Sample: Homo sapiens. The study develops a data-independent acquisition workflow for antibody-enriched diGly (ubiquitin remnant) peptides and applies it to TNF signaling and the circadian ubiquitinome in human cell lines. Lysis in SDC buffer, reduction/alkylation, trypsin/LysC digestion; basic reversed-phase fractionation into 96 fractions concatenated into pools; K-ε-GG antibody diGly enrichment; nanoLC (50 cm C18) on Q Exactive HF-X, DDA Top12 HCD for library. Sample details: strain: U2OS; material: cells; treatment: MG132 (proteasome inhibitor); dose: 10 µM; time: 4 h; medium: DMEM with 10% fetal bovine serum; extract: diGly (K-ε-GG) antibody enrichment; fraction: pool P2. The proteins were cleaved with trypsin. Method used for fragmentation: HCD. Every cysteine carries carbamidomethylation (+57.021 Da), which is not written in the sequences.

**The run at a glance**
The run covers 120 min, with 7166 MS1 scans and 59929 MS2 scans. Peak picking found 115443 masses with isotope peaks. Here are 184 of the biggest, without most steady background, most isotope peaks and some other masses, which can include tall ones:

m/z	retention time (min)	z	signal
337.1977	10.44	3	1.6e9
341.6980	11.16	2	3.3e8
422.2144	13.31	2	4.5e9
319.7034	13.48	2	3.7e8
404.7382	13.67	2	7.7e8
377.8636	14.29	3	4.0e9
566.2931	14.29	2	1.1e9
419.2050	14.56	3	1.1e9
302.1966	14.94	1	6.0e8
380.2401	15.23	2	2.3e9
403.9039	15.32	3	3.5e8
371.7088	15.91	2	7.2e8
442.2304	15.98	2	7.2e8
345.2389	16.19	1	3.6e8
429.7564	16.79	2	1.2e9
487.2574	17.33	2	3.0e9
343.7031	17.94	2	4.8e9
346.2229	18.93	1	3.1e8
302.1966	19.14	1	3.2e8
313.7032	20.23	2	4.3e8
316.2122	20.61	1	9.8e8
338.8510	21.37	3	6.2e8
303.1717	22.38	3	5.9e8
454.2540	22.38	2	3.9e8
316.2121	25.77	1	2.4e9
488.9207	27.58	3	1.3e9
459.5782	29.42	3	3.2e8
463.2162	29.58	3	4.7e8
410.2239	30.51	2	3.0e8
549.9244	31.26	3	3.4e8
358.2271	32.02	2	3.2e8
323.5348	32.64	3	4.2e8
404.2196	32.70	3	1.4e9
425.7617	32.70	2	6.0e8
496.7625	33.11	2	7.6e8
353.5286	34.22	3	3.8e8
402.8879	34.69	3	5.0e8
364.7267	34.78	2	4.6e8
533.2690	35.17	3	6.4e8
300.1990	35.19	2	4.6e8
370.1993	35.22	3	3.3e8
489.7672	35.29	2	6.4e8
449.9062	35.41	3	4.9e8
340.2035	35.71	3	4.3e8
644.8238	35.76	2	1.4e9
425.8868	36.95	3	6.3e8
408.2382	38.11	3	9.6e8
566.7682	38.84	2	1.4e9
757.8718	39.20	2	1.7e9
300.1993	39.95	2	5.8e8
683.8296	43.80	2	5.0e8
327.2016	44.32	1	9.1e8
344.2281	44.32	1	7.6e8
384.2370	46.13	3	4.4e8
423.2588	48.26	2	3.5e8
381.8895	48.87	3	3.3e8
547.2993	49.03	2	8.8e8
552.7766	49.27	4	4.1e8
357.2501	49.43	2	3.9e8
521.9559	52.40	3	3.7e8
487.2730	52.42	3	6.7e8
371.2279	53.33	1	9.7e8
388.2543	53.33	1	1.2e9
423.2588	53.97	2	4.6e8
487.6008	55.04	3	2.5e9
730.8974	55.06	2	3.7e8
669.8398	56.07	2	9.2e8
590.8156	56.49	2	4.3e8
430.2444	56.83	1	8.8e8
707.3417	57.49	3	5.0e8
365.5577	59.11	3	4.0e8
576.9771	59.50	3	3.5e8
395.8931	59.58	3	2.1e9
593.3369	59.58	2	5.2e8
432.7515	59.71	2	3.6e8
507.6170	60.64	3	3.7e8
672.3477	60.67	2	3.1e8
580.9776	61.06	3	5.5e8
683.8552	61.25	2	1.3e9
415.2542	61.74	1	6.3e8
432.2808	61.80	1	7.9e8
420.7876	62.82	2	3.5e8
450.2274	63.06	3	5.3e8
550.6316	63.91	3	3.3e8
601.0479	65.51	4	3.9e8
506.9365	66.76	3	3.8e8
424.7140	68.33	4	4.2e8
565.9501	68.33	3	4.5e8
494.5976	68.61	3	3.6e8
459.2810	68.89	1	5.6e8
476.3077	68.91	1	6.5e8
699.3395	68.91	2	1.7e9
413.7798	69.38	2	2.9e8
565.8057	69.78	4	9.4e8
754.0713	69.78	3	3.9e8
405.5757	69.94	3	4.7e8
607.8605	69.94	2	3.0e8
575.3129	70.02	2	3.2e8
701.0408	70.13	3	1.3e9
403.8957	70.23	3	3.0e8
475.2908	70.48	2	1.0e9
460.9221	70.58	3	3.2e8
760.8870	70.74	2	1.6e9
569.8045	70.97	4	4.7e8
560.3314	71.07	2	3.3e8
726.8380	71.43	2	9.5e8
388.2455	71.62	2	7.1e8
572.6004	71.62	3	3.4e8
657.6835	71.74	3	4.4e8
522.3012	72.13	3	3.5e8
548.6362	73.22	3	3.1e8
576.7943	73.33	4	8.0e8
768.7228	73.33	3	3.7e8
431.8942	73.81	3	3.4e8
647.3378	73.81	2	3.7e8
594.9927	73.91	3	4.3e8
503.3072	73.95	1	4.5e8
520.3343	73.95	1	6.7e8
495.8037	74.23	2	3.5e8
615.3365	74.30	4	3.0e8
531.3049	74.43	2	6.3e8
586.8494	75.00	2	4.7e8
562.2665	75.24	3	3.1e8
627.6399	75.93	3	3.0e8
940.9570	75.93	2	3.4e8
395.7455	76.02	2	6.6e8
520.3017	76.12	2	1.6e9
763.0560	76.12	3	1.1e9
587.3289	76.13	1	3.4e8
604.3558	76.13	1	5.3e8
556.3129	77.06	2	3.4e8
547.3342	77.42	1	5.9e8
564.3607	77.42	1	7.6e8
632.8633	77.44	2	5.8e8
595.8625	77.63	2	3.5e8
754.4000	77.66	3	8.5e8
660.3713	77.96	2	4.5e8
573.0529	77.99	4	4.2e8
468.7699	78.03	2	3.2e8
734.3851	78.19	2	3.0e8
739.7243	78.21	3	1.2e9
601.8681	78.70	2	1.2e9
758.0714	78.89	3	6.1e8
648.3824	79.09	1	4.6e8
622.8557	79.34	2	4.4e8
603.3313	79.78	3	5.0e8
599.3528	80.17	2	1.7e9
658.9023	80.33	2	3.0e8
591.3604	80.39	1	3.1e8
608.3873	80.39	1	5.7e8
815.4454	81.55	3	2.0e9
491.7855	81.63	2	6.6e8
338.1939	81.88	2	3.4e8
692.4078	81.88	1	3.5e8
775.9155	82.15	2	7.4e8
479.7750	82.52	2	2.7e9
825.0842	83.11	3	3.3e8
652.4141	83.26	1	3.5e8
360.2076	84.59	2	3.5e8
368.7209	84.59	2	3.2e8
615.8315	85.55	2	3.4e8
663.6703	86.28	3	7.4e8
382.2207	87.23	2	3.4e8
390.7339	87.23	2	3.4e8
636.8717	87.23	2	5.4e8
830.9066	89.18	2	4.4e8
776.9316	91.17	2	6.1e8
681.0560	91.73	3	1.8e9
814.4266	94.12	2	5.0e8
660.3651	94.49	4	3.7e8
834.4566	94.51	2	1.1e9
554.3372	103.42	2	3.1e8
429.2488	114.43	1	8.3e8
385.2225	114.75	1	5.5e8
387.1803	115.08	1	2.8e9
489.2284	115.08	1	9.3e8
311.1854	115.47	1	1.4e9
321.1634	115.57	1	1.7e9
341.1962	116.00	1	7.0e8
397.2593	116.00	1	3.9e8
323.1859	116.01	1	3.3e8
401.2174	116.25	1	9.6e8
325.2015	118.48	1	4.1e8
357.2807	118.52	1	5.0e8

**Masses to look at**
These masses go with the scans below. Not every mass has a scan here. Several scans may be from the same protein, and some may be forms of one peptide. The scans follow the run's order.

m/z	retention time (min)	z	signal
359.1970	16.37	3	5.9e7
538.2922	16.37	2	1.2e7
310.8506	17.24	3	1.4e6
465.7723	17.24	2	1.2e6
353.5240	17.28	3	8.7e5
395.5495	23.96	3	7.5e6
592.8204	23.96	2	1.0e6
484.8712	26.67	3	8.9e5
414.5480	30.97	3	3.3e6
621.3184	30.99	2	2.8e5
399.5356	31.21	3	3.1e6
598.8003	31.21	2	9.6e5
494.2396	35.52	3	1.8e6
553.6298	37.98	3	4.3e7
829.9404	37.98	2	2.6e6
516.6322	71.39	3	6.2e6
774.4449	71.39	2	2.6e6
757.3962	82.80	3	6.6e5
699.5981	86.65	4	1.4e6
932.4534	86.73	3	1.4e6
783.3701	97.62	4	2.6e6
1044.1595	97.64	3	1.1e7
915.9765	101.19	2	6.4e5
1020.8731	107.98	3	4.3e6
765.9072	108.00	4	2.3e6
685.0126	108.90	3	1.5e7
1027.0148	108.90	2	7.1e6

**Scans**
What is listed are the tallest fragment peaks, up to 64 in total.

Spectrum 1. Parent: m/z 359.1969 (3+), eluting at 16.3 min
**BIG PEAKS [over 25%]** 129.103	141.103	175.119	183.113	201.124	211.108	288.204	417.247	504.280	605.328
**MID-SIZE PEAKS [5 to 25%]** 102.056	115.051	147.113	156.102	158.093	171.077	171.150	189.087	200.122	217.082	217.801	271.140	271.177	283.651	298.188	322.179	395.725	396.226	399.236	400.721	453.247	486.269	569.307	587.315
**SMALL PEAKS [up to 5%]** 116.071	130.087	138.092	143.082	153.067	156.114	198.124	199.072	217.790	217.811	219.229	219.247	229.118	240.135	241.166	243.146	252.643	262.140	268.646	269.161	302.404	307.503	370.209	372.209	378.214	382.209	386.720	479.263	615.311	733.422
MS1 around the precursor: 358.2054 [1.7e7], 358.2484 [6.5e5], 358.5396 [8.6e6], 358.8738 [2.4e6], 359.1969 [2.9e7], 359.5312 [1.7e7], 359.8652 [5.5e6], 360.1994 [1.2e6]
Ion assignments: [(102.056, "a1"), (158.093, "y1-NH3"), (171.077, "int TS-H2O"), (175.119, "y1"), (189.087, "int TS"), (199.072, "int SE-H2O"), (200.122, "y3-H2O(2+)"), (201.124, "a2"), (211.108, "b2-H2O"), (217.082, "int SE"), (229.118, "b2"), (252.643, "y4(2+)"), (271.177, "y2-NH3"), (288.204, "y2"), (399.236, "y3-H2O"), (417.247, "y3"), (453.247, "b3-H2O"), (486.269, "y4-H2O"), (504.280, "y4"), (587.315, "y5-H2O"), (605.328, "y5")]
Possible sequences:
- EVK[+114.0429]TSELR [almost certain, 99%]
From: Importin-7 (IPO7, O95373)

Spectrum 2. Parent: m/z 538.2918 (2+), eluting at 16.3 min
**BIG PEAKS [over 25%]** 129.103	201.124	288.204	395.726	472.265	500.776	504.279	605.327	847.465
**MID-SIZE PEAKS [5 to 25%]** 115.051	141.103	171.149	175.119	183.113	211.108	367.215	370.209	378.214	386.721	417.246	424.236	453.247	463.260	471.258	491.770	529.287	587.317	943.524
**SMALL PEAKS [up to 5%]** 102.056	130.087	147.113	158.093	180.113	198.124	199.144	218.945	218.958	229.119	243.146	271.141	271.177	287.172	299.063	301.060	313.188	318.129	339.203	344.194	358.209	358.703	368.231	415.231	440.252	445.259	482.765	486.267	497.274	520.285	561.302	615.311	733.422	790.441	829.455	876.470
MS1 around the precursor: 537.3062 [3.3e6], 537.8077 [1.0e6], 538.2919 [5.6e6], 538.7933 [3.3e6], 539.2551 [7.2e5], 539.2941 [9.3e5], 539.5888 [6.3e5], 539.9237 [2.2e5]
The same neutral mass as scan 1, in a different charge state and at about the same time. Shared peaks include that scan's b2, y1, y2, y3, y4 and y5.
Ion assignments: [(102.056, "a1"), (158.093, "y1-NH3"), (175.119, "y1"), (201.124, "a2"), (211.108, "b2-H2O"), (229.119, "b2"), (271.177, "y2-NH3"), (288.204, "y2"), (318.129, "int TSE"), (344.194, "int K[+114.0429]T"), (415.231, "y6-H2O(2+)"), (417.246, "y3"), (424.236, "y6(2+)"), (453.247, "b3-H2O"), (471.258, "b3"), (486.267, "y4-H2O"), (504.279, "y4"), (529.287, "precursor-H2O(2+)"), (587.317, "y5-H2O"), (605.327, "y5"), (829.455, "y6-H2O"), (847.465, "y6")]
Possible sequences:
- EVK[+114.0429]TSELR [almost certain, 99%]
From: Importin-7 (IPO7, O95373)

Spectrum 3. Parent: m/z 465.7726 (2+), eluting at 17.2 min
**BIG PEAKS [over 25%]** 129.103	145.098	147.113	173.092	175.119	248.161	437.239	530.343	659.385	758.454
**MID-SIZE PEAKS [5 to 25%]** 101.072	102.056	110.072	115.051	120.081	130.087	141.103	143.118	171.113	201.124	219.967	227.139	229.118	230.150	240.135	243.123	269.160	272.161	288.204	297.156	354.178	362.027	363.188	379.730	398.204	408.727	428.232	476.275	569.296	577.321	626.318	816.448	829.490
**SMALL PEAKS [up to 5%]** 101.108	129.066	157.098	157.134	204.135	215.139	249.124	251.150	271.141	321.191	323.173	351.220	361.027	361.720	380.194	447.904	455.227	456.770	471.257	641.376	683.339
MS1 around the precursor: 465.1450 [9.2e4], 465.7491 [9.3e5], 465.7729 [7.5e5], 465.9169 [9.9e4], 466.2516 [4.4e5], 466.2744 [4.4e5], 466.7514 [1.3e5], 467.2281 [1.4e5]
Ion assignments: [(102.056, "immonium E"), (143.118, "int AV-CO"), (145.098, "a2"), (171.113, "int AV"), (173.092, "b2"), (175.119, "y1"), (201.124, "int VE-CO"), (229.118, "int VE"), (272.161, "b3"), (288.204, "y2"), (321.191, "y4-H2O(2+)"), (379.730, "y5(2+)"), (456.770, "precursor-H2O(2+)"), (471.257, "int VEK[+114.0429]"), (530.343, "y3"), (626.318, "b5-NH3"), (641.376, "y4-H2O"), (659.385, "y4"), (758.454, "y5"), (829.490, "y6")]
Possible sequences:
- TAVEK[+114.0429]LR [almost certain, 99%]
From: Ubiquitin carboxyl-terminal hydrolase 9Y (USP9Y, O00507) (or a close relative)

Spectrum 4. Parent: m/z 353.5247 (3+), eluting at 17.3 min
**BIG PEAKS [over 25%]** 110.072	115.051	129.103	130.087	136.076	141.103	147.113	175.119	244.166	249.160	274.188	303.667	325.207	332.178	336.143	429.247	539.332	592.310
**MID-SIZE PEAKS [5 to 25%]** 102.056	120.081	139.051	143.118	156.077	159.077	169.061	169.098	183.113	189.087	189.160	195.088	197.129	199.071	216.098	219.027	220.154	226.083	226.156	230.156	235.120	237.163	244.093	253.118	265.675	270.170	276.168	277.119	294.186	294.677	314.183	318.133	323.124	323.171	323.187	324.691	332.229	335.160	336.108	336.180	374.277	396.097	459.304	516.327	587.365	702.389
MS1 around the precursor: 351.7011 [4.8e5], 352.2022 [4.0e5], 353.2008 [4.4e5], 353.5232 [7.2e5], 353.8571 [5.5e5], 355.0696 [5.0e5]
Ion assignments: [(175.119, "y1"), (216.098, "a2"), (226.083, "b2-H2O"), (244.093, "b2"), (265.675, "y3(2+)"), (314.183, "y4-H2O(2+)"), (323.187, "y4(2+)"), (702.389, "y5")]
Possible sequences:
- QDLGDK[+114.0429]LR [highly likely, 90%]
From: Lon protease homolog, mitochondrial (LONP1, P36776)

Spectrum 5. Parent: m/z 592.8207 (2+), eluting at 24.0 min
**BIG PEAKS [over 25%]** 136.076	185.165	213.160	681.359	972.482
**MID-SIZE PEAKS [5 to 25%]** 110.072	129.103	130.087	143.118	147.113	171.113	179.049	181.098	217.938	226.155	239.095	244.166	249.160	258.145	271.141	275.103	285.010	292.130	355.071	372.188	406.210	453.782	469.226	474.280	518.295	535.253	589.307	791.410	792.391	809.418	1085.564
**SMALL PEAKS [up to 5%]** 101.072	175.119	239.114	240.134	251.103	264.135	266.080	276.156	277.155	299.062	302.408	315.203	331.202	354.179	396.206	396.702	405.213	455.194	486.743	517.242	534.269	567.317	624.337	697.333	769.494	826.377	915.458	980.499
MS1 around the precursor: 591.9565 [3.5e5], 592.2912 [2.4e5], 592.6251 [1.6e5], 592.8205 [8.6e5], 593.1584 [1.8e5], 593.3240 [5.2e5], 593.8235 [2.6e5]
Ion assignments: [(101.072, "immonium Q"), (129.103, "y1-H2O"), (130.087, "y1-NH3"), (136.076, "immonium Y"), (147.113, "y1"), (185.165, "a2"), (213.160, "b2"), (249.160, "int LY-CO"), (258.145, "y2-H2O"), (264.135, "int YQ-CO"), (276.156, "y2"), (277.155, "int LY"), (292.130, "int YQ"), (354.179, "int K[+114.0429]E-H2O"), (372.188, "int K[+114.0429]E"), (396.206, "y5-H2O(2+)"), (396.702, "y5-NH3(2+)"), (405.213, "y5(2+)"), (406.210, "int YK[+114.0429]"), (455.194, "int YQY"), (486.743, "y6(2+)"), (517.242, "int YK[+114.0429]E-H2O"), (518.295, "y3"), (534.269, "int QYK[+114.0429]"), (535.253, "int YK[+114.0429]E"), (681.359, "y4"), (697.333, "int YQYK[+114.0429]"), (791.410, "y5-H2O"), (792.391, "y5-NH3"), (809.418, "y5"), (972.482, "y6"), (1085.564, "y7")]
Possible sequences:
- VLYQYK[+114.0429]EK [almost certain, 99%]
From: Importin-7 (IPO7, O95373)

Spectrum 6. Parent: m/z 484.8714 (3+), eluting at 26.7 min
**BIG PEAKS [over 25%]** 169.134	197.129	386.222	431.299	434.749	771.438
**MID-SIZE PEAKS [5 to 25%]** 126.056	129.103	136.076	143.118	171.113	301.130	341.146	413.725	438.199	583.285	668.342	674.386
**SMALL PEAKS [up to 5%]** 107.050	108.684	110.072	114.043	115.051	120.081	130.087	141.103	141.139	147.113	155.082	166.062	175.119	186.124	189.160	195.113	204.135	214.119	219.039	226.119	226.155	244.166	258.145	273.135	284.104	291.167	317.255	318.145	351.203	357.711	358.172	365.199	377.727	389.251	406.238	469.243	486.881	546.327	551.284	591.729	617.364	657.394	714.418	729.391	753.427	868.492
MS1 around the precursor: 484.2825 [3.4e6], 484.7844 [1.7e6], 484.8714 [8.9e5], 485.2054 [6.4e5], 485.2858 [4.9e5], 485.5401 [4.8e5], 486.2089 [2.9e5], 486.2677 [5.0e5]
Ion assignments: none
Possible sequences: unidentified

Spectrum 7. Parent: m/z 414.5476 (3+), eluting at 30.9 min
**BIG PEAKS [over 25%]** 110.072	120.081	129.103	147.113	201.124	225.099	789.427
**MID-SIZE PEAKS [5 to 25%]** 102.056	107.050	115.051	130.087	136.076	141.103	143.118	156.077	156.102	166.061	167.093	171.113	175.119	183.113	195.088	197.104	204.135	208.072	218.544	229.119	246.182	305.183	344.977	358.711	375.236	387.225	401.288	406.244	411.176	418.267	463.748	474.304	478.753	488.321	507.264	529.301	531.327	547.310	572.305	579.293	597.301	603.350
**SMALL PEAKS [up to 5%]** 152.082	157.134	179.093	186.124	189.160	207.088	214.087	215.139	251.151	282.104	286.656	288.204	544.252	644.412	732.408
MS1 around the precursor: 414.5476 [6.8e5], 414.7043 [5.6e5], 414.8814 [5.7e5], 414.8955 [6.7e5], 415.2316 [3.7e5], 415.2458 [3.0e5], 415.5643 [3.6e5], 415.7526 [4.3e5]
Ion assignments: [(110.072, "immonium H"), (129.103, "y1-H2O"), (130.087, "y1-NH3"), (147.113, "y1"), (201.124, "a2"), (229.119, "b2"), (246.182, "y2"), (411.176, "int SHW"), (463.748, "y6(2+)"), (488.321, "y3"), (507.264, "y7(2+)"), (544.252, "int WDK[+114.0429]"), (603.350, "y4"), (789.427, "y5")]
Possible sequences:
- DISHWDK[+114.0429]VK [almost certain, 99%]
From: Uncharacterized protein C8orf58 (C8orf58, Q8NAV2)

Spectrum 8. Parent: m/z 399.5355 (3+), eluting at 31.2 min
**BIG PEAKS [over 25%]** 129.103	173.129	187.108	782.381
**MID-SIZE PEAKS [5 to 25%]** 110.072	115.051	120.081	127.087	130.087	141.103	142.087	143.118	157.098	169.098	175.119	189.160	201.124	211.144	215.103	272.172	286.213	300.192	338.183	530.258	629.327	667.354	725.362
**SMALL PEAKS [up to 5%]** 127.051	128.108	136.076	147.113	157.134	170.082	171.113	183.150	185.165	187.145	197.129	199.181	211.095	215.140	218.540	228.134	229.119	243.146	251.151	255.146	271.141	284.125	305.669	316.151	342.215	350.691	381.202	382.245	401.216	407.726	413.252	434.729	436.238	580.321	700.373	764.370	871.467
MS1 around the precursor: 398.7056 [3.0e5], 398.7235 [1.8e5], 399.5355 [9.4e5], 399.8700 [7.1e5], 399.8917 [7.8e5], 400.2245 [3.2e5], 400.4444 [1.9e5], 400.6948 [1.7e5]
Ion assignments: [(136.076, "immonium Y"), (175.119, "y1"), (187.108, "a2"), (215.103, "b2"), (284.125, "b3-H2O"), (300.192, "int VSL"), (316.151, "int SLD"), (338.183, "y2"), (580.321, "y3"), (667.354, "y4"), (764.370, "y5-H2O"), (782.381, "y5")]
Possible sequences:
- DVSLDSK[+114.0429]YR [almost certain, 99%]
From: Zinc finger and SCAN domain-containing protein 31 (ZSCAN31, Q96LW9)

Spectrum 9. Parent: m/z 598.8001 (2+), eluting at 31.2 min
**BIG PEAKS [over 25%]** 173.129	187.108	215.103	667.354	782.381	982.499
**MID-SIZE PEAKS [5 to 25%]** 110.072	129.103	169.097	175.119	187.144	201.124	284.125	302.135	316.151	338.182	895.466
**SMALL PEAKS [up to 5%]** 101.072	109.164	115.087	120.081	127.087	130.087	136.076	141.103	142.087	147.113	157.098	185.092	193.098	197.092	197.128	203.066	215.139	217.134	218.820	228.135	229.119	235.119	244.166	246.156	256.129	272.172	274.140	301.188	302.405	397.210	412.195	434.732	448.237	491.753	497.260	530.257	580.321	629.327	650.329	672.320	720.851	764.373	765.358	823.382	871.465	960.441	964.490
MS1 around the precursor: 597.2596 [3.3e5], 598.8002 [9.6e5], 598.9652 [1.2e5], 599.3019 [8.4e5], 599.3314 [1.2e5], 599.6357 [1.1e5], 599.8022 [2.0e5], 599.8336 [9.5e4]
The same neutral mass as scan 8, at another charge and at about the same time. Shared peaks include scan 8's b2, y1, y2, y3, y4 and y5.
Ion assignments: [(136.076, "immonium Y"), (173.129, "int SL-CO"), (175.119, "y1"), (187.108, "a2"), (197.092, "b2-H2O"), (201.124, "int SL"), (203.066, "int DS"), (215.103, "b2"), (229.119, "int LD"), (274.140, "a3"), (284.125, "b3-H2O"), (302.135, "b3"), (316.151, "int SLD"), (338.182, "y2"), (397.210, "b4-H2O"), (448.237, "y6(2+)"), (491.753, "y7(2+)"), (580.321, "y3"), (650.329, "y4-NH3"), (667.354, "y4"), (764.373, "y5-H2O"), (765.358, "y5-NH3"), (782.381, "y5"), (895.466, "y6"), (964.490, "y7-H2O"), (982.499, "y7")]
Possible sequences:
- DVSLDSK[+114.0429]YR [almost certain, 99%]
From: Zinc finger and SCAN domain-containing protein 31 (ZSCAN31, Q96LW9)

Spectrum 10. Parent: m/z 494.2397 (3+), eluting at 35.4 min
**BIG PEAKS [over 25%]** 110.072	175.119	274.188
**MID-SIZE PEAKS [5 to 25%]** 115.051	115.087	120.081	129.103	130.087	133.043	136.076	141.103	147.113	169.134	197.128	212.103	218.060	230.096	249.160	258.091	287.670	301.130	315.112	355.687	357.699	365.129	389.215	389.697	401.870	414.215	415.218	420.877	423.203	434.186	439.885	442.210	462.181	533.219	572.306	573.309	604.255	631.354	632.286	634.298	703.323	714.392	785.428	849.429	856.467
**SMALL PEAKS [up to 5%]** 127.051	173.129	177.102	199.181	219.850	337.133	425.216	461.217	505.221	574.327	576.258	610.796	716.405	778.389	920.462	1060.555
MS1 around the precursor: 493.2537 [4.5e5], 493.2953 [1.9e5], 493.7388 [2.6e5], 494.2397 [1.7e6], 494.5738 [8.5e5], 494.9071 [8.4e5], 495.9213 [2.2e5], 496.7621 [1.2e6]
Ion assignments: [(120.081, "immonium F"), (133.043, "immonium C(cam)"), (169.134, "a2"), (175.119, "y1"), (197.128, "b2"), (274.188, "y2"), (315.112, "int PCG"), (357.699, "y5-CH4SO(2+)"), (365.129, "int CGF"), (389.215, "y3"), (389.697, "y5(2+)"), (425.216, "y6(2+)"), (461.217, "y11(3+)"), (462.181, "int PCGF"), (533.219, "int PCGFA"), (604.255, "int PCGFAA"), (631.354, "y4"), (632.286, "b6"), (703.323, "b7"), (714.392, "y5-CH4SO"), (778.389, "y5"), (785.428, "y6-CH4SO"), (849.429, "y6"), (856.467, "y7-CH4SO"), (920.462, "y7"), (1060.555, "y9-CH4SO")]
Possible sequences:
- VPCGFAAM[+15.9949]K[+114.0429]DVR [almost certain, 99%]
From: ER degradation-enhancing alpha-mannosidase-like protein 3 (EDEM3, Q9BZQ6)

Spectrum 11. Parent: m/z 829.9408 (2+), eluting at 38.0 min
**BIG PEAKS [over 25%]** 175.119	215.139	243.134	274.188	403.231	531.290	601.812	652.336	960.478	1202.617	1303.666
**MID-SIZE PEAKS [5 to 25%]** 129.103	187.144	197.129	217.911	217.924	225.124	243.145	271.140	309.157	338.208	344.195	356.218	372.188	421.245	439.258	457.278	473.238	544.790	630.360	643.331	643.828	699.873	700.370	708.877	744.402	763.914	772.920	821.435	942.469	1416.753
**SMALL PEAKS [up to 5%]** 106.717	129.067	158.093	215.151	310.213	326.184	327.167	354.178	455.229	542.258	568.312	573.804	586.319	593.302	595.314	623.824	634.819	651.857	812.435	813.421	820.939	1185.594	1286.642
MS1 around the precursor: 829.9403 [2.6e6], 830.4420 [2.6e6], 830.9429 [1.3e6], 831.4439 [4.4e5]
Ion assignments: [(158.093, "y1-NH3"), (175.119, "y1"), (215.139, "a2"), (225.124, "b2-H2O"), (243.134, "b2"), (274.188, "y2"), (326.184, "int TK[+114.0429]-H2O"), (338.208, "b3-H2O"), (344.195, "int TK[+114.0429]"), (354.178, "int K[+114.0429]E-H2O"), (356.218, "b3"), (372.188, "int K[+114.0429]E"), (403.231, "y3"), (439.258, "b4-H2O"), (455.229, "int TK[+114.0429]E-H2O"), (457.278, "int LTK[+114.0429]"), (473.238, "int TK[+114.0429]E"), (531.290, "y4"), (586.319, "int LTK[+114.0429]E"), (593.302, "y9-NH3(2+)"), (601.812, "y9(2+)"), (630.360, "y5"), (643.331, "y10-H2O(2+)"), (643.828, "y10-NH3(2+)"), (652.336, "y10(2+)"), (699.873, "y11-H2O(2+)"), (700.370, "y11-NH3(2+)"), (708.877, "y11(2+)"), (744.402, "y6"), (813.421, "y7-H2O"), (820.939, "precursor-H2O(2+)"), (821.435, "precursor-NH3(2+)"), (942.469, "y8-H2O"), (960.478, "y8"), (1185.594, "y9-NH3"), (1202.617, "y9"), (1286.642, "y10-NH3"), (1303.666, "y10"), (1416.753, "y11")]
Possible sequences:
- EILTK[+114.0429]ESNVQEVR [almost certain, 99%]
From: Serine/threonine-protein phosphatase 2A catalytic subunit alpha isoform (PPP2CA, P67775) (or a close relative)

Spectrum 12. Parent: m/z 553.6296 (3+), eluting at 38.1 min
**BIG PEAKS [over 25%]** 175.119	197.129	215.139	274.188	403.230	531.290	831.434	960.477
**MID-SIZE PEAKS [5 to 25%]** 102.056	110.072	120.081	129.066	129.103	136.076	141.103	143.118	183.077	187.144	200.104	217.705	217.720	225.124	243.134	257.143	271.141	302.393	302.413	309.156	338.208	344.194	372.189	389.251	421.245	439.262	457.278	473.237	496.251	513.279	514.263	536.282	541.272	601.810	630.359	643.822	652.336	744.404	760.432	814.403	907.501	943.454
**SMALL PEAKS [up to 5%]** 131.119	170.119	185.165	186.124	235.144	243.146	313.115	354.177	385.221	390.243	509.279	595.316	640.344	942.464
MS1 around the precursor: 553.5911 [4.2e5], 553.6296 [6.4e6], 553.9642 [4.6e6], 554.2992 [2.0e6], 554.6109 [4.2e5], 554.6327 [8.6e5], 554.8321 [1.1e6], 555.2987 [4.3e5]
The same neutral mass as scan 11, in a different charge state and at about the same time. Recurring here: that scan's y2, y3, y4, y5, y6, y8, y9(2+) and y10(2+).
Ion assignments: [(102.056, "a1"), (175.119, "y1"), (215.139, "a2"), (225.124, "b2-H2O"), (243.134, "b2"), (257.143, "y4-H2O(2+)"), (274.188, "y2"), (338.208, "b3-H2O"), (344.194, "int TK[+114.0429]"), (354.177, "int K[+114.0429]E-H2O"), (372.189, "int K[+114.0429]E"), (385.221, "y3-H2O"), (403.230, "y3"), (457.278, "int LTK[+114.0429]"), (473.237, "int TK[+114.0429]E"), (513.279, "y4-H2O"), (514.263, "y4-NH3"), (531.290, "y4"), (601.810, "y9(2+)"), (630.359, "y5"), (643.822, "y10-NH3(2+)"), (652.336, "y10(2+)"), (744.404, "y6"), (814.403, "y7-NH3"), (831.434, "y7"), (942.464, "y8-H2O"), (943.454, "y8-NH3"), (960.477, "y8")]
Possible sequences:
- EILTK[+114.0429]ESNVQEVR [almost certain, 99%]
From: Serine/threonine-protein phosphatase 2A catalytic subunit alpha isoform (PPP2CA, P67775) (or a close relative)

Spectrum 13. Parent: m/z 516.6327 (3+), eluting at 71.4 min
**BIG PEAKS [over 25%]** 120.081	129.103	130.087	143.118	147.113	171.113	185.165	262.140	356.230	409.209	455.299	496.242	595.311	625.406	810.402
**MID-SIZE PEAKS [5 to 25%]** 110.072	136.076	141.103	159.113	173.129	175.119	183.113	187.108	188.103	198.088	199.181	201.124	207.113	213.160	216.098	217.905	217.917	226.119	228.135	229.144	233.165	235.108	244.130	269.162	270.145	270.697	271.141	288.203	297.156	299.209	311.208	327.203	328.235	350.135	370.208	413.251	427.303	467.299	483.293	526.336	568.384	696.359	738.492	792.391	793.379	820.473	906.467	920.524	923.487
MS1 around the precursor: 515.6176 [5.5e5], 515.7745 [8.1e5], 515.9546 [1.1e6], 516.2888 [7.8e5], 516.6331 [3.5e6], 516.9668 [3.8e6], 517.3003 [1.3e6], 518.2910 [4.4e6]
Ion assignments: [(120.081, "immonium F"), (129.103, "y1-H2O"), (130.087, "y1-NH3"), (143.118, "a2"), (147.113, "y1"), (159.113, "int VS-CO"), (171.113, "b2"), (173.129, "int TV-CO"), (183.113, "int TV-H2O"), (185.165, "int LV-CO"), (187.108, "int VS"), (188.103, "int NT-CO"), (198.088, "int NT-H2O"), (201.124, "int TV"), (207.113, "int SF-CO"), (213.160, "int LV"), (216.098, "int NT"), (228.135, "int IN"), (235.108, "int SF"), (244.130, "y2-H2O"), (262.140, "y2"), (327.203, "int VIN"), (328.235, "int K[+114.0429]L-CO"), (350.135, "int SFD"), (356.230, "int K[+114.0429]L"), (409.209, "y3"), (413.251, "b3"), (455.299, "int VK[+114.0429]L"), (496.242, "y4"), (526.336, "b4"), (568.384, "int K[+114.0429]LVI"), (595.311, "y5"), (625.406, "b5"), (696.359, "y6"), (738.492, "b6"), (792.391, "y7-H2O"), (793.379, "y7-NH3"), (810.402, "y7"), (906.467, "y8-NH3"), (923.487, "y8")]
Possible sequences:
- AVK[+114.0429]LVINTVSFDK [almost certain, 99%]
From: ER degradation-enhancing alpha-mannosidase-like protein 1 (EDEM1, Q92611)

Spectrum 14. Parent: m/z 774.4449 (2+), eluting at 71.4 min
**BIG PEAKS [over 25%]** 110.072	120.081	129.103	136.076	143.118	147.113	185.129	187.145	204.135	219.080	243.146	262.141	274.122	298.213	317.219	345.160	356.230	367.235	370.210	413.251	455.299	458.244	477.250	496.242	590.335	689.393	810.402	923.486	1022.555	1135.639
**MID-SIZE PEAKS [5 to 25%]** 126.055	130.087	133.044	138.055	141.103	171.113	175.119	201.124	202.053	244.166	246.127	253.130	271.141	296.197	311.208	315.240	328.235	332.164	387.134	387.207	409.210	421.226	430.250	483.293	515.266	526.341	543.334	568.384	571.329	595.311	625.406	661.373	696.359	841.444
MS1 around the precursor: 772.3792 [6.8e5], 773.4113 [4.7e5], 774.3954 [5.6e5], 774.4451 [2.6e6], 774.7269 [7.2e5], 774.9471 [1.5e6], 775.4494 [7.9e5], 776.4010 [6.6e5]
The same neutral mass as scan 13, in a different charge state and at about the same time. Recurring here: scan 13's y1, y2, y3, y4, y5, y6, y7 and y8.
Ion assignments: [(120.081, "immonium F"), (129.103, "y1-H2O"), (130.087, "y1-NH3"), (143.118, "a2"), (147.113, "y1"), (171.113, "b2"), (262.141, "y2"), (409.210, "y3"), (413.251, "b3"), (455.299, "int VK[+114.0429]L"), (496.242, "y4"), (526.341, "b4"), (568.384, "int K[+114.0429]LVI"), (595.311, "y5"), (625.406, "b5"), (689.393, "y11(2+)"), (696.359, "y6"), (810.402, "y7"), (923.486, "y8"), (1022.555, "y9"), (1135.639, "y10")]
Possible sequences:
- AVK[+114.0429]LVINTVSFDK [almost certain, 99%]
From: ER degradation-enhancing alpha-mannosidase-like protein 1 (EDEM1, Q92611)

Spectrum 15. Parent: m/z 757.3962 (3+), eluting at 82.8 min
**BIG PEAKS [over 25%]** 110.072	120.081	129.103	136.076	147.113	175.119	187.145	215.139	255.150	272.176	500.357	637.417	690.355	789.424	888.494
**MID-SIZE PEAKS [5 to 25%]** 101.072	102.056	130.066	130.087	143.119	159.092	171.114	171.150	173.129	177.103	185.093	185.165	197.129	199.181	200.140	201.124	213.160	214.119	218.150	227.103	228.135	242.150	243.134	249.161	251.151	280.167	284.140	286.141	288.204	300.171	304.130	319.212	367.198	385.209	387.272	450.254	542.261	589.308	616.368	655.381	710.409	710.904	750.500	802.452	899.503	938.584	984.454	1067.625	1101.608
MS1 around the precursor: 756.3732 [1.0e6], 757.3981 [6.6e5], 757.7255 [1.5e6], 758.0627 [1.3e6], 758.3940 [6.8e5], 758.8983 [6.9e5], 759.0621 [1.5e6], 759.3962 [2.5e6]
Ion assignments: [(159.092, "immonium W"), (175.119, "y1"), (272.176, "a2"), (300.171, "b2"), (385.209, "int PSLS"), (589.308, "y4"), (690.355, "y5"), (789.424, "y6"), (888.494, "y7"), (1101.608, "y9")]
Possible sequences:
- WLPSLSPDCINVVVTGK[+114.0429]DR [highly likely, 90%]
From: SWI/SNF-related matrix-associated actin-dependent regulator of chromatin subfamily A-like protein 1 (SMARCAL1, Q9NZC9)

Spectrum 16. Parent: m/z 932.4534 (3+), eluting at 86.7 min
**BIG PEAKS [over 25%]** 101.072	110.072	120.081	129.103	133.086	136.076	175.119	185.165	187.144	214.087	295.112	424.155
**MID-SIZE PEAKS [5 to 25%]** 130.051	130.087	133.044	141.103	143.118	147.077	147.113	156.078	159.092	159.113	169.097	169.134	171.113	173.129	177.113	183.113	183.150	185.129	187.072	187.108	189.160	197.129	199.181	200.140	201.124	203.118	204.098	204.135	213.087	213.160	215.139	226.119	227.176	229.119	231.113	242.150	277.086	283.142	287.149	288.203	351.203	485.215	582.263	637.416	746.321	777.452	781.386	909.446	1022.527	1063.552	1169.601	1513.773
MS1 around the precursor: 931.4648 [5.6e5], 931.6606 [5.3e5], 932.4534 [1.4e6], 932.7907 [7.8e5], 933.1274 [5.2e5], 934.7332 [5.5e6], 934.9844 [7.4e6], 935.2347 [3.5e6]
Ion assignments: [(110.072, "immonium H"), (120.081, "immonium F"), (129.103, "y1-H2O"), (130.087, "y1-NH3"), (136.076, "immonium Y"), (147.113, "y1"), (187.108, "y2-NH3"), (204.135, "y2"), (231.113, "b2-CH4SO"), (295.112, "b2"), (351.203, "y3"), (424.155, "b3"), (1513.773, "y12")]
Possible sequences:
- FM[+15.9949]EFVSVSVTHPELK[+114.0429]VGDYFFGK with an M+2 precursor [about even, 45%]
- none of these [about even, 55%]
From: Endoplasmic reticulum aminopeptidase 1 (ERAP1, Q9NZ08), if the peptide is right

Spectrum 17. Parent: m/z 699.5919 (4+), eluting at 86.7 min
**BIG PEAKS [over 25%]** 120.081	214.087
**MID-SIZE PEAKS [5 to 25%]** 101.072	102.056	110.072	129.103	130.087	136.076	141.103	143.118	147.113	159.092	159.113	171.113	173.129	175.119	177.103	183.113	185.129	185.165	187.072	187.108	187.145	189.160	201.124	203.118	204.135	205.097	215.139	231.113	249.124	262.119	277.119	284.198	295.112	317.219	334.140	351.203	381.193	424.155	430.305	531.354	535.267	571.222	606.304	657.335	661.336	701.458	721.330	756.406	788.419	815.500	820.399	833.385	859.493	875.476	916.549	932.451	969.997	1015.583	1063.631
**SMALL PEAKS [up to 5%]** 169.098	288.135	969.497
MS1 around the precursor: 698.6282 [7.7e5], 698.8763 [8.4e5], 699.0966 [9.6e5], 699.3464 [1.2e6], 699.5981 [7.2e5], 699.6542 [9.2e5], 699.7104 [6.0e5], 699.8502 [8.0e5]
Ion assignments: [(102.056, "immonium E"), (110.072, "immonium H"), (120.081, "immonium F"), (129.103, "y1-H2O"), (130.087, "y1-NH3"), (136.076, "immonium Y"), (147.113, "y1"), (187.108, "y2-NH3"), (204.135, "y2"), (231.113, "b2-CH4SO"), (295.112, "b2"), (351.203, "y3"), (424.155, "b3"), (571.222, "b4"), (661.336, "y5"), (833.385, "y7"), (932.451, "y8"), (969.497, "y16(2+)"), (969.997, "y16(2+)+i")]
Possible sequences:
- FM[+15.9949]EFVSVSVTHPELK[+114.0429]VGDYFFGK with an M+2 precursor [highly likely, 90%]
From: Endoplasmic reticulum aminopeptidase 1 (ERAP1, Q9NZ08)

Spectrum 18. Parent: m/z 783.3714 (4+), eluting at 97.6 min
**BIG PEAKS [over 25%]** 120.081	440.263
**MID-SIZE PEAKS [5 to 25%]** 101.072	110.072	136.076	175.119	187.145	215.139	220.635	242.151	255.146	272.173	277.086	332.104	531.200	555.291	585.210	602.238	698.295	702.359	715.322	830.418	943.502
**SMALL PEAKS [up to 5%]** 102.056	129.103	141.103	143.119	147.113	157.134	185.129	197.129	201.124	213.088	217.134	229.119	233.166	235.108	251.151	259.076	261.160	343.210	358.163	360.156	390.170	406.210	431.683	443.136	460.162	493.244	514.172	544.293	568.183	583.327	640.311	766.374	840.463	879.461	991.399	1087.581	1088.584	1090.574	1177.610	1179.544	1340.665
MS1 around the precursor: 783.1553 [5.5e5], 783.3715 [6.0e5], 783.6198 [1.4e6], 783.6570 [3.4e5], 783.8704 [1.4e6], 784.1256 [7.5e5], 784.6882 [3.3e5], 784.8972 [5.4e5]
Ion assignments: [(101.072, "immonium Q"), (102.056, "immonium E"), (120.081, "immonium F"), (136.076, "immonium Y"), (157.134, "int AI-CO"), (175.119, "y1"), (185.129, "int AI"), (187.145, "int TL-CO"), (197.129, "int TL-H2O"), (201.124, "int LD-CO"), (213.088, "int DP"), (215.139, "int TL"), (220.635, "y4(2+)"), (229.119, "int LD"), (233.166, "int FL-CO"), (235.108, "int SF"), (242.151, "int LQ"), (255.146, "y2-NH3"), (259.076, "int M[+15.9949]E-H2O"), (261.160, "int FL"), (272.173, "y2"), (277.086, "int M[+15.9949]E"), (332.104, "b3"), (343.210, "y3"), (358.163, "int ELD"), (360.156, "int FDP"), (390.170, "int IM[+15.9949]E"), (406.210, "int K[+114.0429]Y"), (440.263, "y4"), (443.136, "b4-NH3"), (460.162, "b4"), (493.244, "int K[+114.0429]YS"), (514.172, "b5-NH3"), (531.200, "b5"), (555.291, "y5"), (585.210, "b6-NH3"), (602.238, "b6"), (640.311, "int K[+114.0429]YSF"), (698.295, "b7-NH3"), (702.359, "y6"), (715.322, "b7"), (830.418, "y7"), (943.502, "y8"), (991.399, "b9"), (1090.574, "y9"), (1177.610, "y10"), (1340.665, "y11")]
Possible sequences:
- CGNQAAIM[+15.9949]ELDDTLK[+114.0429]YSFLQFDPAPR [almost certain, 99%]
From: Serine/threonine-protein phosphatase 2A catalytic subunit alpha isoform (PPP2CA, P67775) (or a close relative)

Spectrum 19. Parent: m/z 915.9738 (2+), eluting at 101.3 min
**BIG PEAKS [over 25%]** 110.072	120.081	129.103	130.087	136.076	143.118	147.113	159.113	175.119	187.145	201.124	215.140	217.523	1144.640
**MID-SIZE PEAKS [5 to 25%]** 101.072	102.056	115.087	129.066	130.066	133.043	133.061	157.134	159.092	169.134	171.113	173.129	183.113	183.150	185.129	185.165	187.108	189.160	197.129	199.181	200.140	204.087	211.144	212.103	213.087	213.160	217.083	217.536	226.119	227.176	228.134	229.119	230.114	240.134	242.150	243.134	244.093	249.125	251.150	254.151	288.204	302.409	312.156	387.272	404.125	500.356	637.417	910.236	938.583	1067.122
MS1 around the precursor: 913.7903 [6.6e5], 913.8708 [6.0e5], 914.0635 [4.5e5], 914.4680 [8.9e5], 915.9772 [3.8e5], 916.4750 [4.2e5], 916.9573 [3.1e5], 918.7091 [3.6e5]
Ion assignments: none
Possible sequences: unassigned

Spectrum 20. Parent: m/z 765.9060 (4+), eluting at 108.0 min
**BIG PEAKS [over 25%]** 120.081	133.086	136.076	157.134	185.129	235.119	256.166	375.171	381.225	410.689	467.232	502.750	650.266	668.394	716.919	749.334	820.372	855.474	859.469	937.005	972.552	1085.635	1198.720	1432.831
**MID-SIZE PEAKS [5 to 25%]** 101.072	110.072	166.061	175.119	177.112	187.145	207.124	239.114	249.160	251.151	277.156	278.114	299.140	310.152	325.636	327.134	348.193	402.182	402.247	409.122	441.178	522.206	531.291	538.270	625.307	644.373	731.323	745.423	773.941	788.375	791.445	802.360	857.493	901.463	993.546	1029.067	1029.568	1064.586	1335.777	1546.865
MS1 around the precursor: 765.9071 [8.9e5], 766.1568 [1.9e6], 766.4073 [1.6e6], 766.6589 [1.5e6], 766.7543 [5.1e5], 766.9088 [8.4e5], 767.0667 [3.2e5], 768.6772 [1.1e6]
Ion assignments: [(101.072, "immonium Q"), (110.072, "immonium H"), (136.076, "immonium Y"), (157.134, "int AI-CO"), (175.119, "y1"), (185.129, "int AI"), (207.124, "int PH-CO"), (235.119, "int PH"), (249.160, "int LY-CO"), (251.151, "int HL"), (256.166, "int AIA"), (277.156, "int LY"), (278.114, "int YN"), (299.140, "int YY-CO"), (327.134, "int YY"), (348.193, "int ALY"), (375.171, "int YNP"), (402.182, "int CLQ"), (402.247, "y3"), (409.122, "b3"), (441.178, "int YYN"), (522.206, "b4"), (531.291, "y4"), (644.373, "y5"), (650.266, "b5"), (668.394, "y11(2+)"), (716.919, "y12(2+)"), (731.323, "b6-H2O"), (745.423, "y6"), (749.334, "b6"), (773.941, "y13(2+)"), (802.360, "b7-H2O"), (820.372, "b7"), (855.474, "y14(2+)"), (859.469, "y7"), (937.005, "y15(2+)"), (972.552, "y8"), (993.546, "y16(2+)"), (1029.067, "y17(2+)"), (1029.568, "y17(2+)+i"), (1064.586, "y18(2+)"), (1085.635, "y9"), (1198.720, "y10"), (1335.777, "y11"), (1432.831, "y12"), (1546.865, "y13")]
Possible sequences:
- TM[+15.9949]CLQVAIAALYYNPHLLLNTLENLR [almost certain, 99%]
From: Importin-7 (IPO7, O95373)
Further peaks fit a co-eluting peptide: THAPTVLALGFM[+15.9949]ALYSLLPHK (3+), giving b2 239.114, b3 310.152, y3 381.225, b8 791.445, y7 857.493

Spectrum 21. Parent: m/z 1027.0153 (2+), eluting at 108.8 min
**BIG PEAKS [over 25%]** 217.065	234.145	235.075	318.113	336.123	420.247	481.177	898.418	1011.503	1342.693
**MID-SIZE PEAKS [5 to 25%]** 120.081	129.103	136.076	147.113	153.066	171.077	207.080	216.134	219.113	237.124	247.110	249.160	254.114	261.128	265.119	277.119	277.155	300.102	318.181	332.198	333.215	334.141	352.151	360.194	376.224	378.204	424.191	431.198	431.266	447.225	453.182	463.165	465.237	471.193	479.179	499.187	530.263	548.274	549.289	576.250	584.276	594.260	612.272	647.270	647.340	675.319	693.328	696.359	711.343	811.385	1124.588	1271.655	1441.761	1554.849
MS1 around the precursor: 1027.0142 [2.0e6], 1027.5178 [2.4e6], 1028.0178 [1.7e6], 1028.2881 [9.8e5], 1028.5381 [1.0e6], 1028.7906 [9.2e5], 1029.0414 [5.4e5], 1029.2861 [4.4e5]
Ion assignments: [(120.081, "immonium F"), (129.103, "y1-H2O"), (136.076, "immonium Y"), (147.113, "y1"), (171.077, "b2-CH4SO"), (207.080, "a2"), (216.134, "y2-H2O"), (217.065, "b2-H2O"), (219.113, "int AF"), (234.145, "y2"), (235.075, "b2"), (237.124, "int TY-CO"), (247.110, "int TY-H2O"), (249.160, "int YL-CO"), (265.119, "int TY"), (277.119, "int FE"), (277.155, "int YL"), (318.113, "b3-H2O"), (318.181, "int VAF"), (332.198, "int AFI"), (333.215, "y3"), (334.141, "int STY-H2O"), (336.123, "b3"), (352.151, "int STY"), (360.194, "int TYL-H2O"), (376.224, "int YLV"), (378.204, "int TYL"), (420.247, "y4"), (431.266, "int LVAF"), (465.237, "int STYL"), (471.193, "a4"), (479.179, "int SDFE"), (481.177, "b4-H2O"), (499.187, "b4"), (548.274, "b5-CH4SO"), (549.289, "y5"), (584.276, "a5"), (594.260, "b5-H2O"), (612.272, "b5"), (647.340, "b6-CH4SO"), (693.328, "b6-H2O"), (696.359, "y6"), (711.343, "b6"), (811.385, "y7"), (898.418, "y8"), (1011.503, "y9"), (1124.588, "y10"), (1271.655, "y11"), (1342.693, "y12"), (1441.761, "y13"), (1554.849, "y14")]
Possible sequences:
- M[+15.9949]STYLVAFIISDFESVSK [almost certain, 99%]
From: Endoplasmic reticulum aminopeptidase 1 (ERAP1, Q9NZ08)

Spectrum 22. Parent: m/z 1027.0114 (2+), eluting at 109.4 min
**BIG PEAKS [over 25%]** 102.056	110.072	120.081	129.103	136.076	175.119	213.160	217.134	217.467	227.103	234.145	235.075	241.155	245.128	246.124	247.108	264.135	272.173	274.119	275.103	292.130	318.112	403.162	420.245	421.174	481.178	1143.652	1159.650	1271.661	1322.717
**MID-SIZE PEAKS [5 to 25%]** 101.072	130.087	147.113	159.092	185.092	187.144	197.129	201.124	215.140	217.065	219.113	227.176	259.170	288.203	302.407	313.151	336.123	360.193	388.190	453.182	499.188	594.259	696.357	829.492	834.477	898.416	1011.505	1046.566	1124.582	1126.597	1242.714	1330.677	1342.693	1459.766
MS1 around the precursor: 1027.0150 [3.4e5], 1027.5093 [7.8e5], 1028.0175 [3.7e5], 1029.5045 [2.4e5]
The same precursor as scan 21. Shared peaks include scan 21's y2, y4, y6, y8, y9, y10, y11 and y12.
Ion assignments: [(102.056, "immonium E"), (120.081, "immonium F"), (129.103, "y1-H2O"), (130.087, "y1-NH3"), (136.076, "immonium Y"), (147.113, "y1"), (217.065, "b2-H2O"), (234.145, "y2"), (235.075, "b2"), (318.112, "b3-H2O"), (336.123, "b3"), (420.245, "y4"), (481.178, "b4-H2O"), (499.188, "b4"), (594.259, "b5-H2O"), (696.357, "y6"), (898.416, "y8"), (1011.505, "y9"), (1124.582, "y10"), (1271.661, "y11"), (1342.693, "y12")]
Possible sequences:
- M[+15.9949]STYLVAFIISDFESVSK [almost certain, 99%]
From: Endoplasmic reticulum aminopeptidase 1 (ERAP1, Q9NZ08)

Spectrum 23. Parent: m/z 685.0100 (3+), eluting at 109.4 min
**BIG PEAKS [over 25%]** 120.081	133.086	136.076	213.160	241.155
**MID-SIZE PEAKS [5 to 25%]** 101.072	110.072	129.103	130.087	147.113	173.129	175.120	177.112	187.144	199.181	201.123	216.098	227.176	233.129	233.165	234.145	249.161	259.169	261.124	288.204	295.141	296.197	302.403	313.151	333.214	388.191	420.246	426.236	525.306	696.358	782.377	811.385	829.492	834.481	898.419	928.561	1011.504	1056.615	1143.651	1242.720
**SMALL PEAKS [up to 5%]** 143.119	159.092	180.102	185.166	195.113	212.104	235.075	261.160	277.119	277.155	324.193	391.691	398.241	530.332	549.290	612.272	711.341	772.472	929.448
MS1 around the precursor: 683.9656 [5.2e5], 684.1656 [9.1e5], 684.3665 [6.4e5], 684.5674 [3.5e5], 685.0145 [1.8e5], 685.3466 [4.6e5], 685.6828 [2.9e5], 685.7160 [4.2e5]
The same neutral mass as scan 22, in a different charge state and at about the same time. Recurring here: scan 22's b2, y1, y2, y4, y6, y8 and y9.
Ion assignments: [(120.081, "immonium F"), (129.103, "y1-H2O"), (130.087, "y1-NH3"), (136.076, "immonium Y"), (147.113, "y1"), (234.145, "y2"), (235.075, "b2"), (333.214, "y3"), (420.246, "y4"), (549.290, "y5"), (612.272, "b5"), (696.358, "y6"), (711.341, "b6"), (782.377, "b7"), (811.385, "y7"), (898.419, "y8"), (929.448, "b8"), (1011.504, "y9")]
Possible sequences:
- M[+15.9949]STYLVAFIISDFESVSK [almost certain, 99%]
From: Endoplasmic reticulum aminopeptidase 1 (ERAP1, Q9NZ08)

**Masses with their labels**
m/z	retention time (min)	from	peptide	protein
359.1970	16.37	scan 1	EVK[+114.0429]TSELR	IPO7
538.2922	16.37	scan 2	EVK[+114.0429]TSELR	IPO7
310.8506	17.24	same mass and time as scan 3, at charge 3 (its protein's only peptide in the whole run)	TAVEK[+114.0429]LR	USP9Y (or a close relative) (rests on one peptide)
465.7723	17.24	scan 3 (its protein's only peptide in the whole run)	TAVEK[+114.0429]LR	USP9Y (or a close relative) (rests on one peptide)
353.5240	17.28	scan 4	QDLGDK[+114.0429]LR	LONP1
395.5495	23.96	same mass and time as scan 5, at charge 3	VLYQYK[+114.0429]EK	IPO7
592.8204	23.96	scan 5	VLYQYK[+114.0429]EK	IPO7
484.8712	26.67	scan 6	unlabelled	-
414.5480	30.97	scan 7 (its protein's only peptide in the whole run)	DISHWDK[+114.0429]VK	C8orf58 (rests on one peptide)
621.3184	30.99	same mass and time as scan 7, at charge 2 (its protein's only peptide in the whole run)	DISHWDK[+114.0429]VK	C8orf58 (rests on one peptide)
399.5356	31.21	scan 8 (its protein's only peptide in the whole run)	DVSLDSK[+114.0429]YR	ZSCAN31 (rests on one peptide)
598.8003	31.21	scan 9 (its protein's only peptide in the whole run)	DVSLDSK[+114.0429]YR	ZSCAN31 (rests on one peptide)
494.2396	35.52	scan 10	VPCGFAAM[+15.9949]K[+114.0429]DVR	EDEM3
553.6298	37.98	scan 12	EILTK[+114.0429]ESNVQEVR	PPP2CA (or a close relative)
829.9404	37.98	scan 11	EILTK[+114.0429]ESNVQEVR	PPP2CA (or a close relative)
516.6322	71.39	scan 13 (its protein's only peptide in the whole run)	AVK[+114.0429]LVINTVSFDK	EDEM1 (rests on one peptide)
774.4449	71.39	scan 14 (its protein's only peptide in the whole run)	AVK[+114.0429]LVINTVSFDK	EDEM1 (rests on one peptide)
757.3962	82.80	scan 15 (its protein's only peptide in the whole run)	WLPSLSPDCINVVVTGK[+114.0429]DR	SMARCAL1 (rests on one peptide)
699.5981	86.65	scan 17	FM[+15.9949]EFVSVSVTHPELK[+114.0429]VGDYFFGK with an M+2 precursor	ERAP1
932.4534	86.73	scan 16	FM[+15.9949]EFVSVSVTHPELK[+114.0429]VGDYFFGK with an M+2 precursor (only a guess)	ERAP1, if the peptide is right
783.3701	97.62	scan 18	CGNQAAIM[+15.9949]ELDDTLK[+114.0429]YSFLQFDPAPR	PPP2CA (or a close relative)
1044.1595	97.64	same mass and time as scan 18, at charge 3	CGNQAAIM[+15.9949]ELDDTLK[+114.0429]YSFLQFDPAPR	PPP2CA (or a close relative)
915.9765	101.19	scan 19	unlabelled	-
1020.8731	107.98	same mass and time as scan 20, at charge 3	TM[+15.9949]CLQVAIAALYYNPHLLLNTLENLR	IPO7
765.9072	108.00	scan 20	TM[+15.9949]CLQVAIAALYYNPHLLLNTLENLR	IPO7
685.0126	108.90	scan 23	M[+15.9949]STYLVAFIISDFESVSK	ERAP1
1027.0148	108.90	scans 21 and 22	M[+15.9949]STYLVAFIISDFESVSK	ERAP1

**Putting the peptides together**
- Scans 1, 2, 5 and 20: 3 peptides of Importin-7 (IPO7, O95373). These scans cover residues 307-314 and 772-805 of its 1038 residues.
- Scans 11, 12 and 18: 2 peptides of Serine/threonine-protein phosphatase 2A catalytic subunit alpha isoform (PPP2CA, P67775). These scans cover residues 37-49 and 269-294 of its 309 residues. Each could also come from a close relative.
- Scans 17, 21, 22 and 23: 2 peptides of Endoplasmic reticulum aminopeptidase 1 (ERAP1, Q9NZ08). These scans cover residues 242-259 and 381-403 of its 941 residues. Scan 16 may belong here too.